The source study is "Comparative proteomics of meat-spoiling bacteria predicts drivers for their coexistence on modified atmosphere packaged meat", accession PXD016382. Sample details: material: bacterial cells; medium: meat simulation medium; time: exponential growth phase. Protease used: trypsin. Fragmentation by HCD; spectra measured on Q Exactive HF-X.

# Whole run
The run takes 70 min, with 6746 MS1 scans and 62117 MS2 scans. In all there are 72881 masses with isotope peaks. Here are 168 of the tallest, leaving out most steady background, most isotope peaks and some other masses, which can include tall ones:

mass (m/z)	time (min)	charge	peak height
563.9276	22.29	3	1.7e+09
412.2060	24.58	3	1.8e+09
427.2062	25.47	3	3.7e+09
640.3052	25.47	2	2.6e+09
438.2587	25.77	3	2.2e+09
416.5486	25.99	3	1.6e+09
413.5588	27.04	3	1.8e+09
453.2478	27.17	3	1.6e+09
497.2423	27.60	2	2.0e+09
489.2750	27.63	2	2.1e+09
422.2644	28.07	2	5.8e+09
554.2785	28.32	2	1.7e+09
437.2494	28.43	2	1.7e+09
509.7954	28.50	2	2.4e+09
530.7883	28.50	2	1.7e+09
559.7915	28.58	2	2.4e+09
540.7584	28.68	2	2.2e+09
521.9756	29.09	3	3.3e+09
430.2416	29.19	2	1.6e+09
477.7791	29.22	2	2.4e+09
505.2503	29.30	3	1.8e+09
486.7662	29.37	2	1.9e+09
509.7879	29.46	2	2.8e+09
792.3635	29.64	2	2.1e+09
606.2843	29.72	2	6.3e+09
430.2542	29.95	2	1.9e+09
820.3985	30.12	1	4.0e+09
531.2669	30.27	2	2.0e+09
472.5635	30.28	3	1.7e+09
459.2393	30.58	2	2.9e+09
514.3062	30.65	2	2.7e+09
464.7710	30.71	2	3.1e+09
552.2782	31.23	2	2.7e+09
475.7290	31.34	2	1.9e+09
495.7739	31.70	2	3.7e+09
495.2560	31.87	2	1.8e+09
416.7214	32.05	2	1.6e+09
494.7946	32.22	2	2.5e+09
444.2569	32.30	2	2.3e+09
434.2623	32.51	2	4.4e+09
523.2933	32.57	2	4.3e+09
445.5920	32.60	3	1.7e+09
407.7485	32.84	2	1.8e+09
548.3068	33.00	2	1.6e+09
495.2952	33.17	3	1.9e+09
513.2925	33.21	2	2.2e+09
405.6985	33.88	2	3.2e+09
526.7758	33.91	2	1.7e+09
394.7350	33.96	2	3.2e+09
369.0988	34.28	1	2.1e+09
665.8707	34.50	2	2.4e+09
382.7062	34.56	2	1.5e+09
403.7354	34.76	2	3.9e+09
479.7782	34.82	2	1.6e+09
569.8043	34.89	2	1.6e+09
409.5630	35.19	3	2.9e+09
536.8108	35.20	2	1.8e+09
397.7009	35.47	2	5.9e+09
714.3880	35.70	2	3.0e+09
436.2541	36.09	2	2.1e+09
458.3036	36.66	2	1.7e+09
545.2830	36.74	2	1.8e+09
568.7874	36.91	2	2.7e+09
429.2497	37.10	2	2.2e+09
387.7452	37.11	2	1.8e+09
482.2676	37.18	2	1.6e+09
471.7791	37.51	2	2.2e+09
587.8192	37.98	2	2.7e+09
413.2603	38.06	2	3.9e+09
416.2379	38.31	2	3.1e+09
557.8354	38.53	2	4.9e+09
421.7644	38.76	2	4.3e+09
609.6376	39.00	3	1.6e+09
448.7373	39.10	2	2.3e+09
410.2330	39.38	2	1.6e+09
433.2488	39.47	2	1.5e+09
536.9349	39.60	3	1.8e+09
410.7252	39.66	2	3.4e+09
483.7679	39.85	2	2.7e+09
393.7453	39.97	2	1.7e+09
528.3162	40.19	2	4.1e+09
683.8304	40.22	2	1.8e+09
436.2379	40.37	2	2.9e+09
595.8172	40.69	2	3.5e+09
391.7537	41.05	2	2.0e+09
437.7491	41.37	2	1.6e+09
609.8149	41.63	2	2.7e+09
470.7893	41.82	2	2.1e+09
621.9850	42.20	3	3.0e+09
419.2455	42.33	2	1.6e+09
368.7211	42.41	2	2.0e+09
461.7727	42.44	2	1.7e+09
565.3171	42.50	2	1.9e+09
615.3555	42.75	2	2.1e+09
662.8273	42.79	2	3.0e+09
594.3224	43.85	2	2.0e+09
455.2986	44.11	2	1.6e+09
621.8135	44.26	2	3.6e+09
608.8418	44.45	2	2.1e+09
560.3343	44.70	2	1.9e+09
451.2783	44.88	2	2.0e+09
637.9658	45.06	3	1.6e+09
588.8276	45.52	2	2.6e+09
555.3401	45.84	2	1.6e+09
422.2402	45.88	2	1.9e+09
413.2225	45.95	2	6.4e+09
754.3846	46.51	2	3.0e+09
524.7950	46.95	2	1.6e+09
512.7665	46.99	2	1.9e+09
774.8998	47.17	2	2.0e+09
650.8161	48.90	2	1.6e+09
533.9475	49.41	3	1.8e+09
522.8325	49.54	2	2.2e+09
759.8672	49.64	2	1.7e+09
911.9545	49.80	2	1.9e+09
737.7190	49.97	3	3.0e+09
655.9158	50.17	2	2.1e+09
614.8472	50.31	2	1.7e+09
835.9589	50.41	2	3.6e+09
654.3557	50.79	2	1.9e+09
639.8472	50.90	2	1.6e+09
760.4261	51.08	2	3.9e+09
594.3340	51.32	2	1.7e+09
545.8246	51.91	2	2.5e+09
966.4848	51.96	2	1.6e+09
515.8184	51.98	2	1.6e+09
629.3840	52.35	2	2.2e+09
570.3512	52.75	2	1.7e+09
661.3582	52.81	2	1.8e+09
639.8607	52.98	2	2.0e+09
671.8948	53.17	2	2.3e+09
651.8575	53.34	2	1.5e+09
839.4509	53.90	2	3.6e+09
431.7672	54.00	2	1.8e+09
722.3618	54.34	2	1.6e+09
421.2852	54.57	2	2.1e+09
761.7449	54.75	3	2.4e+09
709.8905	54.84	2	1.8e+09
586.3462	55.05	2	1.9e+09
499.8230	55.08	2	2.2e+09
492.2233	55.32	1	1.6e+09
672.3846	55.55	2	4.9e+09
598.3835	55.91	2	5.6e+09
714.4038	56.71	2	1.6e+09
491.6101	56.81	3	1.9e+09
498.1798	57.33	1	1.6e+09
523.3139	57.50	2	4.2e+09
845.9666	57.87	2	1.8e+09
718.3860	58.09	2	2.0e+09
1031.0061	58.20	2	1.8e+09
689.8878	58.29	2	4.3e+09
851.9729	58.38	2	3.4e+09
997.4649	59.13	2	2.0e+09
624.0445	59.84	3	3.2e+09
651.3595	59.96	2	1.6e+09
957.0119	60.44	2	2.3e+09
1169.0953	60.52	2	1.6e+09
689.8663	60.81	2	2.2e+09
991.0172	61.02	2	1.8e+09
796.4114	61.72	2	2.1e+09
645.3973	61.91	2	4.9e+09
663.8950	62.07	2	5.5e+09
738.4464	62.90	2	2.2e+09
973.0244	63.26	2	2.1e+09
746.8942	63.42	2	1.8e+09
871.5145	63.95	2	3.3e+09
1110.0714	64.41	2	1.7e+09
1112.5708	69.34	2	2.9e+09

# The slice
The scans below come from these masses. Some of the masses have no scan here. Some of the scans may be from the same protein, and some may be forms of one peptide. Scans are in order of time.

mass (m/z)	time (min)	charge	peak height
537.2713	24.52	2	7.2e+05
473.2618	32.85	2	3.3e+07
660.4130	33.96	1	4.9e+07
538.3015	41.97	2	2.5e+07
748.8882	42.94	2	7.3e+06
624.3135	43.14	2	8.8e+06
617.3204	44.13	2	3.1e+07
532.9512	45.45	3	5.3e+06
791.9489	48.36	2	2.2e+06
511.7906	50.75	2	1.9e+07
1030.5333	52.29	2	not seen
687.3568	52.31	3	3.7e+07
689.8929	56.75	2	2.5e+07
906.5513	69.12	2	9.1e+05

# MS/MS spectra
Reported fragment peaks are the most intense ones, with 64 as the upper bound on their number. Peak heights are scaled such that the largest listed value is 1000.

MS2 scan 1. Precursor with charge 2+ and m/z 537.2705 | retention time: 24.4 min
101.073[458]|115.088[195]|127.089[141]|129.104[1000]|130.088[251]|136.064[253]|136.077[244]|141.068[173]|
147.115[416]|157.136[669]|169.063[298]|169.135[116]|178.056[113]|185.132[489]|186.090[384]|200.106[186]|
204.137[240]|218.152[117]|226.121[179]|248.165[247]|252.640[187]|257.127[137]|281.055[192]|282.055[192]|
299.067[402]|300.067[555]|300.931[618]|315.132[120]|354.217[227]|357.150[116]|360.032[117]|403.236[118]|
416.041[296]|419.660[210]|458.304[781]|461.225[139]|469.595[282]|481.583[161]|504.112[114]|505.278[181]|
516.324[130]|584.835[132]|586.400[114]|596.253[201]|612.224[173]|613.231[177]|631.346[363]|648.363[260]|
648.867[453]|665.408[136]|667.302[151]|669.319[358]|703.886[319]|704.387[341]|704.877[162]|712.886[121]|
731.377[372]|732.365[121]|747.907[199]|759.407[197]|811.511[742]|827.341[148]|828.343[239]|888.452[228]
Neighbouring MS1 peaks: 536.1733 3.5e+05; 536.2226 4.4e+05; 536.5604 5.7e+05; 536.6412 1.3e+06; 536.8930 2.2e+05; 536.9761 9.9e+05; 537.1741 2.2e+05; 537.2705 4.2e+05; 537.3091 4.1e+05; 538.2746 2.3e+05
Best hit: ANEQDLNAAK
ID confidence: 99%
Other candidates: none close
From: Gamma-glutamyl phosphate reductase (proA, A0A7Z8D065)
Fragment ions: {"101.073": "imm(Q)", "129.104": "y1-H2O", "130.088": "y1-NH3", "147.115": "y1", "169.063": "b2-NH3", "186.090": "b2", "218.152": "y2", "315.132": "b3", "403.236": "y4", "516.324": "y5", "631.346": "y6", "759.407": "y7", "888.452": "y8"}

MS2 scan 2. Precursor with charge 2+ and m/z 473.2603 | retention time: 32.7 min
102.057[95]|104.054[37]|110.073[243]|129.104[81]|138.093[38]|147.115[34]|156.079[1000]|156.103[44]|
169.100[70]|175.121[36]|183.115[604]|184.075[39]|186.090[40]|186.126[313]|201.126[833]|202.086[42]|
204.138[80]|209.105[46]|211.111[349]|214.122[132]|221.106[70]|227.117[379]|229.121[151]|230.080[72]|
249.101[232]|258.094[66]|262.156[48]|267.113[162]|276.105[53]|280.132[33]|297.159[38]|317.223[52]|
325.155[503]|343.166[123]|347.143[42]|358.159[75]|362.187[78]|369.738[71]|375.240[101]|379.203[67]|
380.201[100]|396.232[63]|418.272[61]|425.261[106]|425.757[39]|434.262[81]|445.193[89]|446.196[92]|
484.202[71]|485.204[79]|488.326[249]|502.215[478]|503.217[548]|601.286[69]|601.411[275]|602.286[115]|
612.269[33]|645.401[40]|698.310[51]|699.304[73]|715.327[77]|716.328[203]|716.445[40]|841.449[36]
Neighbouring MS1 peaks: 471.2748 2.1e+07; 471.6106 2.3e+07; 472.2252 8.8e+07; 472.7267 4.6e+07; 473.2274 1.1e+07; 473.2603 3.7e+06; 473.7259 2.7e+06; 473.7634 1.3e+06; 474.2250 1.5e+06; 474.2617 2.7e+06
Best hit: NDANLTIGK
ID confidence: 90%
Other candidates: none close
From: Gamma-glutamyl phosphate reductase (proA, A0A7Z8D065)
Fragment ions: {"129.104": "y1-H2O", "147.115": "y1", "186.126": "y2-H2O", "201.126": "y4-NH3++", "202.086": "a2", "204.138": "y2", "230.080": "b2", "317.223": "y3", "418.272": "y4", "612.269": "b6-NH3", "645.401": "y6", "716.445": "y7"}

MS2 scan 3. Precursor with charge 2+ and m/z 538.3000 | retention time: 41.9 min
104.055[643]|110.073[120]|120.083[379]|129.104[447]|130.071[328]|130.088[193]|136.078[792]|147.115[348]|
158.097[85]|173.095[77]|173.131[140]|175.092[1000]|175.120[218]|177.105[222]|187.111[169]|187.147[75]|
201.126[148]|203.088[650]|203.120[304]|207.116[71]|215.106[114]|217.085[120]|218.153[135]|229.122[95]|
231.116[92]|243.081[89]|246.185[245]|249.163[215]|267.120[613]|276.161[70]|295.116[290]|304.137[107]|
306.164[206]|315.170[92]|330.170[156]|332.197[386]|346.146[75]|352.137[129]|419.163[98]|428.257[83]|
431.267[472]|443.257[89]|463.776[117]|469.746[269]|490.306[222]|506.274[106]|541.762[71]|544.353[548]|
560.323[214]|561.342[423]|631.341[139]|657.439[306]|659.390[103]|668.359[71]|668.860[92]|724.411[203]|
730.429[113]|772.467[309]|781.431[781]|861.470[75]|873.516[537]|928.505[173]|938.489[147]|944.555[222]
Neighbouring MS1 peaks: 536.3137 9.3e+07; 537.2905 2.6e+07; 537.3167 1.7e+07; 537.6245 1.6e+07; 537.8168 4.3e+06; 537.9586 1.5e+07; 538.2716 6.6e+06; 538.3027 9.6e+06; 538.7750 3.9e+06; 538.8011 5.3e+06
Best hit: MATDIIVNAK
ID confidence: 99%
Other candidates: none close
From: Gamma-glutamyl phosphate reductase (proA, A0A7Z8D065)
Fragment ions: {"104.055": "imm(M)", "129.104": "y1-H2O", "130.088": "y1-NH3", "147.115": "y1", "173.095": "AT internal", "175.092": "a2", "201.126": "y2-NH3", "203.088": "b2", "217.085": "TD internal", "218.153": "y2", "229.122": "DI internal", "304.137": "b3", "315.170": "y3-NH3", "330.170": "TDI internal", "332.197": "y3", "419.163": "b4", "428.257": "y8-H2O++", "431.267": "y4", "443.257": "TDII internal", "463.776": "y9-H2O++", "544.353": "y5", "657.439": "y6", "772.467": "y7", "873.516": "y8", "944.555": "y9"}

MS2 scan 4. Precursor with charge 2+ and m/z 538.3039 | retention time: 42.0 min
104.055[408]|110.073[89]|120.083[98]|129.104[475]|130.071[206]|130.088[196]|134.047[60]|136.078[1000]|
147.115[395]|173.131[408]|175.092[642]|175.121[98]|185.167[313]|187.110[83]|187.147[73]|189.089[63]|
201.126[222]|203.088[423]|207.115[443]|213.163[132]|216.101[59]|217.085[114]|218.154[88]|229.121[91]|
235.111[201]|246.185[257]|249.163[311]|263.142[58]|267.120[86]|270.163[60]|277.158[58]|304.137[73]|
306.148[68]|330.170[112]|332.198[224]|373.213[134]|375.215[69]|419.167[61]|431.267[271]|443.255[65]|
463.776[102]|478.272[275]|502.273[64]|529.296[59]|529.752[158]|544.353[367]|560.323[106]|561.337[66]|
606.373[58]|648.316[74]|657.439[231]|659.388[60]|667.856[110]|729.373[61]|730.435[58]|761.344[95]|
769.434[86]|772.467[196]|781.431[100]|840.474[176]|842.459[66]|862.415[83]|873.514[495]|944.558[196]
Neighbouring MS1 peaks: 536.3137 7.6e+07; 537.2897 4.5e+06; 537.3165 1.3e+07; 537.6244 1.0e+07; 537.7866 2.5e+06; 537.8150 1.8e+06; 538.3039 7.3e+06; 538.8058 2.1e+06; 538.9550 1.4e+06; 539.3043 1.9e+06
The same precursor as scan 3 and at about the same time. The peaks in common include scan 3's y2, y3, y4, y5, y6, y7, y8 and y9.
Best hit: MATDIIVNAK
ID confidence: 99%
Other candidates: none close
From: Gamma-glutamyl phosphate reductase (proA, A0A7Z8D065)
Fragment ions: {"104.055": "imm(M)", "129.104": "y1-H2O", "130.088": "y1-NH3", "147.115": "y1", "175.092": "a2", "201.126": "y2-NH3", "203.088": "b2", "218.154": "y2", "304.137": "b3", "330.170": "TDI internal", "332.198": "y3", "419.167": "b4", "431.267": "y4", "443.255": "TDII internal", "463.776": "y9-H2O++", "529.296": "precursor-H2O++", "544.353": "y5", "657.439": "y6", "772.467": "y7", "873.514": "y8", "944.558": "y9"}

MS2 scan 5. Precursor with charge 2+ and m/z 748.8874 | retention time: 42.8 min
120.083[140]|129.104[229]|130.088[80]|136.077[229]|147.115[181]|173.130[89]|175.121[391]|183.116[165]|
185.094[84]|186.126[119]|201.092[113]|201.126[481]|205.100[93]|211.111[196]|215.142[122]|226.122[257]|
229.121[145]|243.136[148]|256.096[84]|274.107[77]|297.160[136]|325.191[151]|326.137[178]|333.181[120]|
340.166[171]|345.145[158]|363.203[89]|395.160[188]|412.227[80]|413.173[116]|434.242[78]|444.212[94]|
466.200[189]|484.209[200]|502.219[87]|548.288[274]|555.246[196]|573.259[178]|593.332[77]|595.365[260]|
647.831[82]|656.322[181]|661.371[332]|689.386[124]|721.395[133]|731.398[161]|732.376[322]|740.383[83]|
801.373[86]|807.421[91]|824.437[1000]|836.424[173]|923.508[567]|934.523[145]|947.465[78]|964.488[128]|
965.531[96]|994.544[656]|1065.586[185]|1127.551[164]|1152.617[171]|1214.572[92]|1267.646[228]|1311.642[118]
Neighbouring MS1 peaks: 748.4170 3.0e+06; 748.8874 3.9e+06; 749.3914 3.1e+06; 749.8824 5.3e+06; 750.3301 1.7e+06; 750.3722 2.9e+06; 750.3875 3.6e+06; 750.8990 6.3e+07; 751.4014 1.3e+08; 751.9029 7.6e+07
Best hit: EVDSAAVYINASTR as its M+1 isotope
ID confidence: 99%
Other candidates: none close
From: Gamma-glutamyl phosphate reductase (proA, A0A7Z8D065)
Fragment ions: {"136.077": "imm(Y)", "175.121": "y1", "201.126": "a2", "211.111": "b2-H2O", "229.121": "b2", "256.096": "DSA-H2O internal", "274.107": "DSA internal", "326.137": "b3-H2O", "345.145": "DSAA internal", "363.203": "y3", "413.173": "b4-H2O", "434.242": "y4", "484.209": "b5-H2O", "502.219": "b5", "548.288": "y5", "555.246": "b6-H2O", "573.259": "b6", "661.371": "y6", "824.437": "y7", "923.508": "y8", "994.544": "y9", "1065.586": "y10", "1152.617": "y11", "1267.646": "y12"}

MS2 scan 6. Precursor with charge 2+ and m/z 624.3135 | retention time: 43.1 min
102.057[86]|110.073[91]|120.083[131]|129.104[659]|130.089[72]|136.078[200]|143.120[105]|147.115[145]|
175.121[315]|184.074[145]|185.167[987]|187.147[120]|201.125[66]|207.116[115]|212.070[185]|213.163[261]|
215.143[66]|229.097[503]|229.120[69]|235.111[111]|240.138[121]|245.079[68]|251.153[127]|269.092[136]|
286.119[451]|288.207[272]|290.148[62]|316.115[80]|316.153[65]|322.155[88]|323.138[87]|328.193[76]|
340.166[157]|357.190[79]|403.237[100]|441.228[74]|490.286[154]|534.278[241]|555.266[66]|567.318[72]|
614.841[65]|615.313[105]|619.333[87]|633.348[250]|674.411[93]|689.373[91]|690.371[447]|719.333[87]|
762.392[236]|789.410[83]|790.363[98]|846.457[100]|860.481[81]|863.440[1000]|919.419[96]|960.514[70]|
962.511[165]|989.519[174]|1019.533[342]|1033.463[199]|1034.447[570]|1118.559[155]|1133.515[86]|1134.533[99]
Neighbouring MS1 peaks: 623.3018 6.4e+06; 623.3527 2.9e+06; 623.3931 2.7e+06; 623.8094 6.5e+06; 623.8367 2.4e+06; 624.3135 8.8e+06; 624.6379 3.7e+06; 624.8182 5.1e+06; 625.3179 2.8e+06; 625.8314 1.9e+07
Best hit: NNGVTEVMLDR
ID confidence: 99%
Other candidates: none close
From: Gamma-glutamyl phosphate reductase (proA, A0A7Z8D065)
Fragment ions: {"102.057": "imm(E)", "175.121": "y1", "212.070": "b2-NH3", "229.097": "b2", "269.092": "b3-NH3", "286.119": "b3", "290.148": "y2", "403.237": "y3", "534.278": "y4", "615.313": "precursor-H2O++", "633.348": "y5", "762.392": "y6", "863.440": "y7", "962.511": "y8", "1019.533": "y9"}
Likely interfering peptide: KEEADALLAMR (2+, m/z 623.84): y4 490.286, y6 674.411, y8 860.481, y9 989.519

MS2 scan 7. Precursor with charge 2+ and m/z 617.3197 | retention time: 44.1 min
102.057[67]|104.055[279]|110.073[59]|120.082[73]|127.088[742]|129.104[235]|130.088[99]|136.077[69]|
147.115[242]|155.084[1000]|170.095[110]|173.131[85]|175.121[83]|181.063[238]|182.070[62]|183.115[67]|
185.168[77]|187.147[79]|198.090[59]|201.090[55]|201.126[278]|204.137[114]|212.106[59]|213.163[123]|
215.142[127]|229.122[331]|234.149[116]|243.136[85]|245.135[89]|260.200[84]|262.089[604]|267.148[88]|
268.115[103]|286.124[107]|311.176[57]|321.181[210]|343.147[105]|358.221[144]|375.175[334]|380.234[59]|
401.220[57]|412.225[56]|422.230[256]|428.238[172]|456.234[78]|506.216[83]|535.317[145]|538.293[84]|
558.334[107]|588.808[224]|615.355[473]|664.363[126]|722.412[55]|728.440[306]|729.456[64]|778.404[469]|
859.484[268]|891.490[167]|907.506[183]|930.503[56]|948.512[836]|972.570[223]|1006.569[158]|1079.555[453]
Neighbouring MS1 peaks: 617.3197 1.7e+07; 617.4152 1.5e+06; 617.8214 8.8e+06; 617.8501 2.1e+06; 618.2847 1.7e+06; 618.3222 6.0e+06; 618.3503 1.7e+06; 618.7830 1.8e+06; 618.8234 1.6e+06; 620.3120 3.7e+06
Best hit: GPMGLNELTSSK
ID confidence: 99%
Other candidates: none close
From: Gamma-glutamyl phosphate reductase (proA, A0A7Z8D065)
Fragment ions: {"102.057": "imm(E)", "104.055": "imm(M)", "127.088": "a2", "129.104": "y1-H2O", "130.088": "y1-NH3", "147.115": "y1", "155.084": "b2", "187.147": "LT-CO internal", "215.142": "LT internal", "234.149": "y2", "243.136": "EL internal", "268.115": "b3-H2O", "286.124": "b3", "321.181": "y3", "343.147": "b4", "422.230": "y4", "428.238": "a5", "456.234": "b5", "535.317": "y5", "588.808": "y11++", "664.363": "y6", "778.404": "y7", "891.490": "y8", "930.503": "y9-H2O", "948.512": "y9", "1079.555": "y10"}
Likely interfering peptide: NM(ox)LMIGPTGVGK (2+, m/z 617.33): y2 204.137, b2 262.089, b3 375.175, b4 506.216, y6 558.334, y7 615.355, y8 728.440, y9 859.484, y10 972.570

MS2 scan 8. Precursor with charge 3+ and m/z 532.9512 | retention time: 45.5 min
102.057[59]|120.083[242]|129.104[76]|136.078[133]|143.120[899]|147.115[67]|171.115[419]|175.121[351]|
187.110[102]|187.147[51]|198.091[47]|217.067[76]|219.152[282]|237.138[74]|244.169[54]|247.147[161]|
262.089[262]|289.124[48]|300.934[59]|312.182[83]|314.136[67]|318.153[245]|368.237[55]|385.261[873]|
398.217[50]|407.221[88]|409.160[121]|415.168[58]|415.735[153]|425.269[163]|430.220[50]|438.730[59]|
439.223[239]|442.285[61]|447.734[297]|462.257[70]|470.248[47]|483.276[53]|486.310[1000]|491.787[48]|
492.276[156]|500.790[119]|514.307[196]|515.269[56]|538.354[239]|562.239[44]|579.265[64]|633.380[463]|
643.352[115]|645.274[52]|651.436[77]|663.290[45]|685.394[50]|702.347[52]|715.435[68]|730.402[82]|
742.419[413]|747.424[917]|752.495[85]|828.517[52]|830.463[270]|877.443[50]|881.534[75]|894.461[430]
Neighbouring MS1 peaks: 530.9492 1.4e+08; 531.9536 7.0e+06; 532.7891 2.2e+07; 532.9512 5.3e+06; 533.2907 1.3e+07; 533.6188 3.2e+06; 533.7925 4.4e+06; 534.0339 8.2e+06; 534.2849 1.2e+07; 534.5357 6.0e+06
Best hit: PSVC(cam)NSAETLLIHR
ID confidence: 90%
Other candidates: none close
From: Gamma-glutamyl phosphate reductase (proA, A0A7Z8D065)
Fragment ions: {"102.057": "imm(E)", "175.121": "y1", "312.182": "y2", "368.237": "y6-NH3++", "425.269": "y3", "538.354": "y4", "645.274": "b6", "651.436": "y5", "752.495": "y6", "881.534": "y7"}

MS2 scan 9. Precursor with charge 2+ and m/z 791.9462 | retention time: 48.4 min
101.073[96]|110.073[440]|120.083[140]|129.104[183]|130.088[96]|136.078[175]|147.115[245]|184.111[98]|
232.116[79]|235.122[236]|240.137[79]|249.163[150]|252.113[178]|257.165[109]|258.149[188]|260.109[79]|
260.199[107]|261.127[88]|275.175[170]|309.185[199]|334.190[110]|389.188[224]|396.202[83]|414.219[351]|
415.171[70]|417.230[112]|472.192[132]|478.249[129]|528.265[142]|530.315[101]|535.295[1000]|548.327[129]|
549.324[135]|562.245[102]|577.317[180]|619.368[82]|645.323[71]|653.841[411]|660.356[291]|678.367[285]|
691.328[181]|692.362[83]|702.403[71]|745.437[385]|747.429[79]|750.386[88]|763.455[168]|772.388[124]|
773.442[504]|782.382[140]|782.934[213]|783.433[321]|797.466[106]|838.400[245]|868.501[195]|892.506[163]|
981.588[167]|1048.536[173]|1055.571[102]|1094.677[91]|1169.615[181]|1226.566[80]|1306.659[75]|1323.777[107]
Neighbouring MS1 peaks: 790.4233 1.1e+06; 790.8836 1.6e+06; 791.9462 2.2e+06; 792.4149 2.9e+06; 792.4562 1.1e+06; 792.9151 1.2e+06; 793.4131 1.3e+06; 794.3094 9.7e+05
Best hit: QMSAALIAHDATIIK
ID confidence: 99%
Other candidates: none close
From: Gamma-glutamyl phosphate reductase (proA, A0A7Z8D065)
Fragment ions: {"101.073": "a1", "110.073": "imm(H)", "129.104": "y1-H2O", "130.088": "y1-NH3", "147.115": "y1", "232.116": "a2", "260.109": "b2", "260.199": "y2", "472.192": "b5-NH3", "653.841": "b13-NH3++", "782.934": "precursor-H2O++", "783.433": "precursor-NH3++", "797.466": "y7", "868.501": "y8", "981.588": "y9", "1094.677": "y10", "1306.659": "b13-NH3", "1323.777": "y13"}
Likely interfering peptide: YIHNYFPIPYQK (2+, m/z 791.92): y2 275.175, b3 414.219, b4 528.265, y4 535.295, b5 691.328, y6 745.437, b6 838.400, y7 892.506, b8 1048.536, y8 1055.571, y9 1169.615

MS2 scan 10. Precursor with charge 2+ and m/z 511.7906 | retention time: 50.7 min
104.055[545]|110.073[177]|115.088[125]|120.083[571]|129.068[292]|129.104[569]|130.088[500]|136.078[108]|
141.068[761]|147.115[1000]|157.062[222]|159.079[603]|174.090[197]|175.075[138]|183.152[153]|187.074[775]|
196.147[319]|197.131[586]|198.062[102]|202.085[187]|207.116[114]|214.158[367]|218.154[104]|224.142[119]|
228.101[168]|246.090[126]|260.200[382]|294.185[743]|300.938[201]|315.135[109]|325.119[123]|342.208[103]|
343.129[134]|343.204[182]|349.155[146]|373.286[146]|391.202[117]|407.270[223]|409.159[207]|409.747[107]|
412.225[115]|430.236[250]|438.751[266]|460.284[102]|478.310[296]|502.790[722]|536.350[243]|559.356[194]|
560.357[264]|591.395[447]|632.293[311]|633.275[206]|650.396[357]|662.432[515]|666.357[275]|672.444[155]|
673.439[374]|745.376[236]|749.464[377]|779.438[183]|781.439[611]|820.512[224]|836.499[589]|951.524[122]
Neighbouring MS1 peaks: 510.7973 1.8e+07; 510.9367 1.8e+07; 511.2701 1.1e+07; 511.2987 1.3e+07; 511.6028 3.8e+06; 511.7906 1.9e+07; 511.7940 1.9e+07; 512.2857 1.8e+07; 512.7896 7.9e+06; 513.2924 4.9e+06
Best hit: ADSSALAIFK
ID confidence: 90%
Other candidates: none close
From: Gamma-glutamyl phosphate reductase (proA, A0A7Z8D065)
Fragment ions: {"120.083": "imm(F)", "129.104": "y1-H2O", "130.088": "y1-NH3", "147.115": "y1", "159.079": "a2", "187.074": "b2", "294.185": "y2", "343.129": "b4-H2O", "343.204": "SALA internal", "407.270": "y3", "409.747": "y8-H2O++", "478.310": "y4", "591.395": "y5", "662.432": "y6", "749.464": "y7", "836.499": "y8", "951.524": "y9"}

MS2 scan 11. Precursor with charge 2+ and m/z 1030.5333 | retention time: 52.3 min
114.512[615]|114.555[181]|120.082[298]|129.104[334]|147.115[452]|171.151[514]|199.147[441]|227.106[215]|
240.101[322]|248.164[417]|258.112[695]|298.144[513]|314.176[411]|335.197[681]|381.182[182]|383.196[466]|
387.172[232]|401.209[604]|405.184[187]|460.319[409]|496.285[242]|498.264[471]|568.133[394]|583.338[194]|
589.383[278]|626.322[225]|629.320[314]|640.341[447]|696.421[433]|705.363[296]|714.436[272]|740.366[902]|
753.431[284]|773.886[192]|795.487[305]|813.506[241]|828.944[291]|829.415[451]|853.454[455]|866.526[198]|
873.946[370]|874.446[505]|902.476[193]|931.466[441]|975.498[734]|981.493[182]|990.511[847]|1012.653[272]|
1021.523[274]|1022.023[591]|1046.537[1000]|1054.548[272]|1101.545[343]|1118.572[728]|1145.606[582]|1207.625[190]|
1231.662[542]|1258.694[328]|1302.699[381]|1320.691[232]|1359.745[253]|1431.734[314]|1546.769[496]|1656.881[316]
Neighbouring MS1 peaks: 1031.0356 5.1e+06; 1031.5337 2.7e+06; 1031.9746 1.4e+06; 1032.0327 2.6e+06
Best hit: VVDSIDEAIQHINQYSTK
ID confidence: 99%
Other candidates: none close
From: a variant or close relative of Gamma-glutamyl phosphate reductase (proA, A0A7Z8D065)
Fragment ions: {"129.104": "y1-H2O", "147.115": "y1", "171.151": "a2", "199.147": "b2", "248.164": "y2", "314.176": "b3", "335.197": "y3", "383.196": "b4-H2O", "401.209": "b4", "496.285": "b5-H2O", "498.264": "y4", "626.322": "y5", "629.320": "b6", "740.366": "y6", "773.886": "y13++", "829.415": "b8", "853.454": "y7", "873.946": "y15++", "874.446": "y15++ 13C", "931.466": "y16++", "990.511": "y8", "1021.523": "precursor-H2O++", "1022.023": "precursor-NH3++", "1101.545": "y9-NH3", "1118.572": "y9", "1207.625": "b11", "1231.662": "y10", "1302.699": "y11", "1320.691": "b12", "1431.734": "y12", "1546.769": "y13"}

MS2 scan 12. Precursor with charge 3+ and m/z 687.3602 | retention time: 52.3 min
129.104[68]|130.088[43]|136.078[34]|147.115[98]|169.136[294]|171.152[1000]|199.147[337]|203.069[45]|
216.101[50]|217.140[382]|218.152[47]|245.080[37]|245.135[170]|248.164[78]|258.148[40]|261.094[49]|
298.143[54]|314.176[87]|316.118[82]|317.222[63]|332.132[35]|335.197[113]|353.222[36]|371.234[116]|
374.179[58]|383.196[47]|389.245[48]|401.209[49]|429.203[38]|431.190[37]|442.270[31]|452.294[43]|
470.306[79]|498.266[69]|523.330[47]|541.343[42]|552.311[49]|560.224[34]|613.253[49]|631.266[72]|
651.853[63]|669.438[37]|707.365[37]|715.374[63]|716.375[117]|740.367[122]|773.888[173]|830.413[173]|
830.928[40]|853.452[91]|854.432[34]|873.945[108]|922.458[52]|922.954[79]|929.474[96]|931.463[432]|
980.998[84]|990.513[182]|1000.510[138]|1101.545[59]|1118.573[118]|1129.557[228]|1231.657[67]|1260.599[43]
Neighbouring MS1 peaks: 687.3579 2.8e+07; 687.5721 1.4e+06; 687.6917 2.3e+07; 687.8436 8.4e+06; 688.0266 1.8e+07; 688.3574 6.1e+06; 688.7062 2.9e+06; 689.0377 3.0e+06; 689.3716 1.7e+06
Same neutral mass as scan 11, in a different charge state and at about the same time. Shared peaks include that scan's y6, y7, y8, y9, y10, y13++, y15++ and y16++.
Best hit: VVDSIDEAIQHINQYSTK
ID confidence: 99%
Other candidates: none close
From: a variant or close relative of Gamma-glutamyl phosphate reductase (proA, A0A7Z8D065)
Fragment ions: {"129.104": "y1-H2O", "130.088": "y1-NH3", "136.078": "imm(Y)", "147.115": "y1", "171.152": "a2", "199.147": "b2", "203.069": "DS internal", "245.080": "DE internal", "248.164": "y2", "314.176": "b3", "316.118": "DEA internal", "335.197": "y3", "383.196": "b4-H2O", "401.209": "b4", "429.203": "IDEA internal", "498.266": "y4", "651.853": "y11++", "707.365": "y12-H2O++", "716.375": "y12++", "740.367": "y6", "773.888": "y13++", "853.452": "y7", "854.432": "b15-H2O++", "873.945": "y15++", "922.458": "y16-H2O++", "922.954": "y16-NH3++", "931.463": "y16++", "980.998": "y17++", "990.513": "y8", "1101.545": "y9-NH3", "1118.573": "y9", "1231.657": "y10"}
Likely interfering peptide: LMEAVDYYLEK (2+, m/z 687.35): b2 245.135, b3 374.179, y3 389.245, y4 552.311, y5 715.374, y7 929.474, y8 1000.510, y9 1129.557, y10 1260.599

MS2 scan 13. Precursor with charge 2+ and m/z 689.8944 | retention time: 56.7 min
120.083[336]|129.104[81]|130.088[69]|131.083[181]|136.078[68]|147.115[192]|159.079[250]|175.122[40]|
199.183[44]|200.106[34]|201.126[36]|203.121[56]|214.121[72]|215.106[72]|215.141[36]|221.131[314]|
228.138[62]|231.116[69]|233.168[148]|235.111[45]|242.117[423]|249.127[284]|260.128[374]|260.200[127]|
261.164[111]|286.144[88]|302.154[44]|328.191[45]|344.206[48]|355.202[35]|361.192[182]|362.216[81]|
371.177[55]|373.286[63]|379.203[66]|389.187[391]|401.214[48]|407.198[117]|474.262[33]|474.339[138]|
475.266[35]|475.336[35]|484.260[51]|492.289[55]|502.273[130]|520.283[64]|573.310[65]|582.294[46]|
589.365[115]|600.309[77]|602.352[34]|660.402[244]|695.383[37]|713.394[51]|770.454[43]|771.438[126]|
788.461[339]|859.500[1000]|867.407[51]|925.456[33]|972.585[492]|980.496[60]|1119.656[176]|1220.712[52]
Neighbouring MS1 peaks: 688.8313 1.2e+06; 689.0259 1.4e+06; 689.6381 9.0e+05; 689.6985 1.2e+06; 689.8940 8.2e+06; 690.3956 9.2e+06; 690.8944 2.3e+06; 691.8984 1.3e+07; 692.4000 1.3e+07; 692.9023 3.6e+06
Best hit: SATFLAQADTLLK
ID confidence: 99%
Other candidates: none close
From: Gamma-glutamyl phosphate reductase (proA, A0A7Z8D065)
Fragment ions: {"120.083": "imm(F)", "129.104": "y1-H2O", "130.088": "y1-NH3", "131.083": "a2", "147.115": "y1", "159.079": "b2", "200.106": "AQ internal", "215.141": "TL internal", "221.131": "TF-CO internal", "231.116": "TF-H2O internal", "233.168": "FL-CO internal", "242.117": "b3-H2O", "249.127": "TF internal", "260.128": "b3", "260.200": "y2", "261.164": "FL internal", "373.286": "y3", "379.203": "a4", "389.187": "b4-H2O", "407.198": "b4", "474.339": "y4", "492.289": "a5", "502.273": "b5-H2O", "520.283": "b5", "573.310": "b6-H2O", "589.365": "y5", "660.402": "y6", "770.454": "y7-H2O", "771.438": "y7-NH3", "788.461": "y7", "859.500": "y8", "972.585": "y9", "1119.656": "y10", "1220.712": "y11"}

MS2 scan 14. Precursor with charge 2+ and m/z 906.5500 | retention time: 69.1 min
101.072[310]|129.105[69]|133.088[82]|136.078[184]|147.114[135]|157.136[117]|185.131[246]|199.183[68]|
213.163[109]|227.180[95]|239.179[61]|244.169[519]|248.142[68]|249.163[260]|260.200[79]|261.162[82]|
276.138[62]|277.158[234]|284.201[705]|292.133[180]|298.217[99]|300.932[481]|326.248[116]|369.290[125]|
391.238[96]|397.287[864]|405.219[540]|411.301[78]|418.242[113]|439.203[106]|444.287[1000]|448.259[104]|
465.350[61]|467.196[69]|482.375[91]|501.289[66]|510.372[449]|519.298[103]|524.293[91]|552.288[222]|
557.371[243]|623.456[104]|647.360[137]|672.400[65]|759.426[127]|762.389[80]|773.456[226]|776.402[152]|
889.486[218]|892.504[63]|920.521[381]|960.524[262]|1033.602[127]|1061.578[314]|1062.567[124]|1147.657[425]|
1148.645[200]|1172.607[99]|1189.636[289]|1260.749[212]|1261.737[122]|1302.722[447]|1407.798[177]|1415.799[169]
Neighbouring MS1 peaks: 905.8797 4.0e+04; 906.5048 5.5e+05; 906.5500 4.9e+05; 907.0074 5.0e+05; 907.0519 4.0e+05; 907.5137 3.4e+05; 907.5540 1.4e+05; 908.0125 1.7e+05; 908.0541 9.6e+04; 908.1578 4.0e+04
Best hit: AIVLILQTALEQAGFPK
ID confidence: 99%
Other candidates: none close
From: Gamma-glutamyl phosphate reductase (proA, A0A7Z8D065)
Fragment ions: {"101.072": "imm(Q)", "129.105": "y1-H2O", "147.114": "y1", "157.136": "a2", "185.131": "b2", "199.183": "LI-CO internal", "213.163": "IV internal", "227.180": "LI internal", "244.169": "y2", "276.138": "AGF internal", "284.201": "b3", "326.248": "IVL internal", "369.290": "a4", "391.238": "y3", "397.287": "b4", "448.259": "y4", "482.375": "a5", "510.372": "b5", "519.298": "y5", "623.456": "b6", "647.360": "y6", "776.402": "y7", "889.486": "y8", "960.524": "y9", "1061.578": "y10", "1172.607": "y11-NH3", "1189.636": "y11", "1302.722": "y12", "1415.799": "y13"}
Likely interfering peptide: IYQFINLFTDIPSLK (2+, m/z 906.50): y2 260.200, b2 277.158, b3 405.219, y4 444.287, b4 552.288, y5 557.371, y6 672.400, b7 892.504, y8 920.521, y9 1033.602, y12 1407.798

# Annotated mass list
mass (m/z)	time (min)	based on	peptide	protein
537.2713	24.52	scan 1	ANEQDLNAAK	proA
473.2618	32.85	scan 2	NDANLTIGK	proA
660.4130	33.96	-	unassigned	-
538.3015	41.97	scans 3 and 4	MATDIIVNAK	proA
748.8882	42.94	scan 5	EVDSAAVYINASTR as its M+1 isotope	proA
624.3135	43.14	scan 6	NNGVTEVMLDR	proA
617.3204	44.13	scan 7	GPMGLNELTSSK	proA
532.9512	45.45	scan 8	PSVC(cam)NSAETLLIHR	proA
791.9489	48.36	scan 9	QMSAALIAHDATIIK	proA
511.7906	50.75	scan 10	ADSSALAIFK	proA
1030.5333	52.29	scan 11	VVDSIDEAIQHINQYSTK	a variant or close relative of proA
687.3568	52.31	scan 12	VVDSIDEAIQHINQYSTK	a variant or close relative of proA
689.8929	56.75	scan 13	SATFLAQADTLLK	proA
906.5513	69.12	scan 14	AIVLILQTALEQAGFPK	proA

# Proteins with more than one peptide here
- Scans 1, 2, 3, 4, 5, 6, 7, 8, 9, 10, 11, 12, 13 and 14: 12 peptides of Gamma-glutamyl phosphate reductase (proA, A0A7Z8D065) or of its close relatives.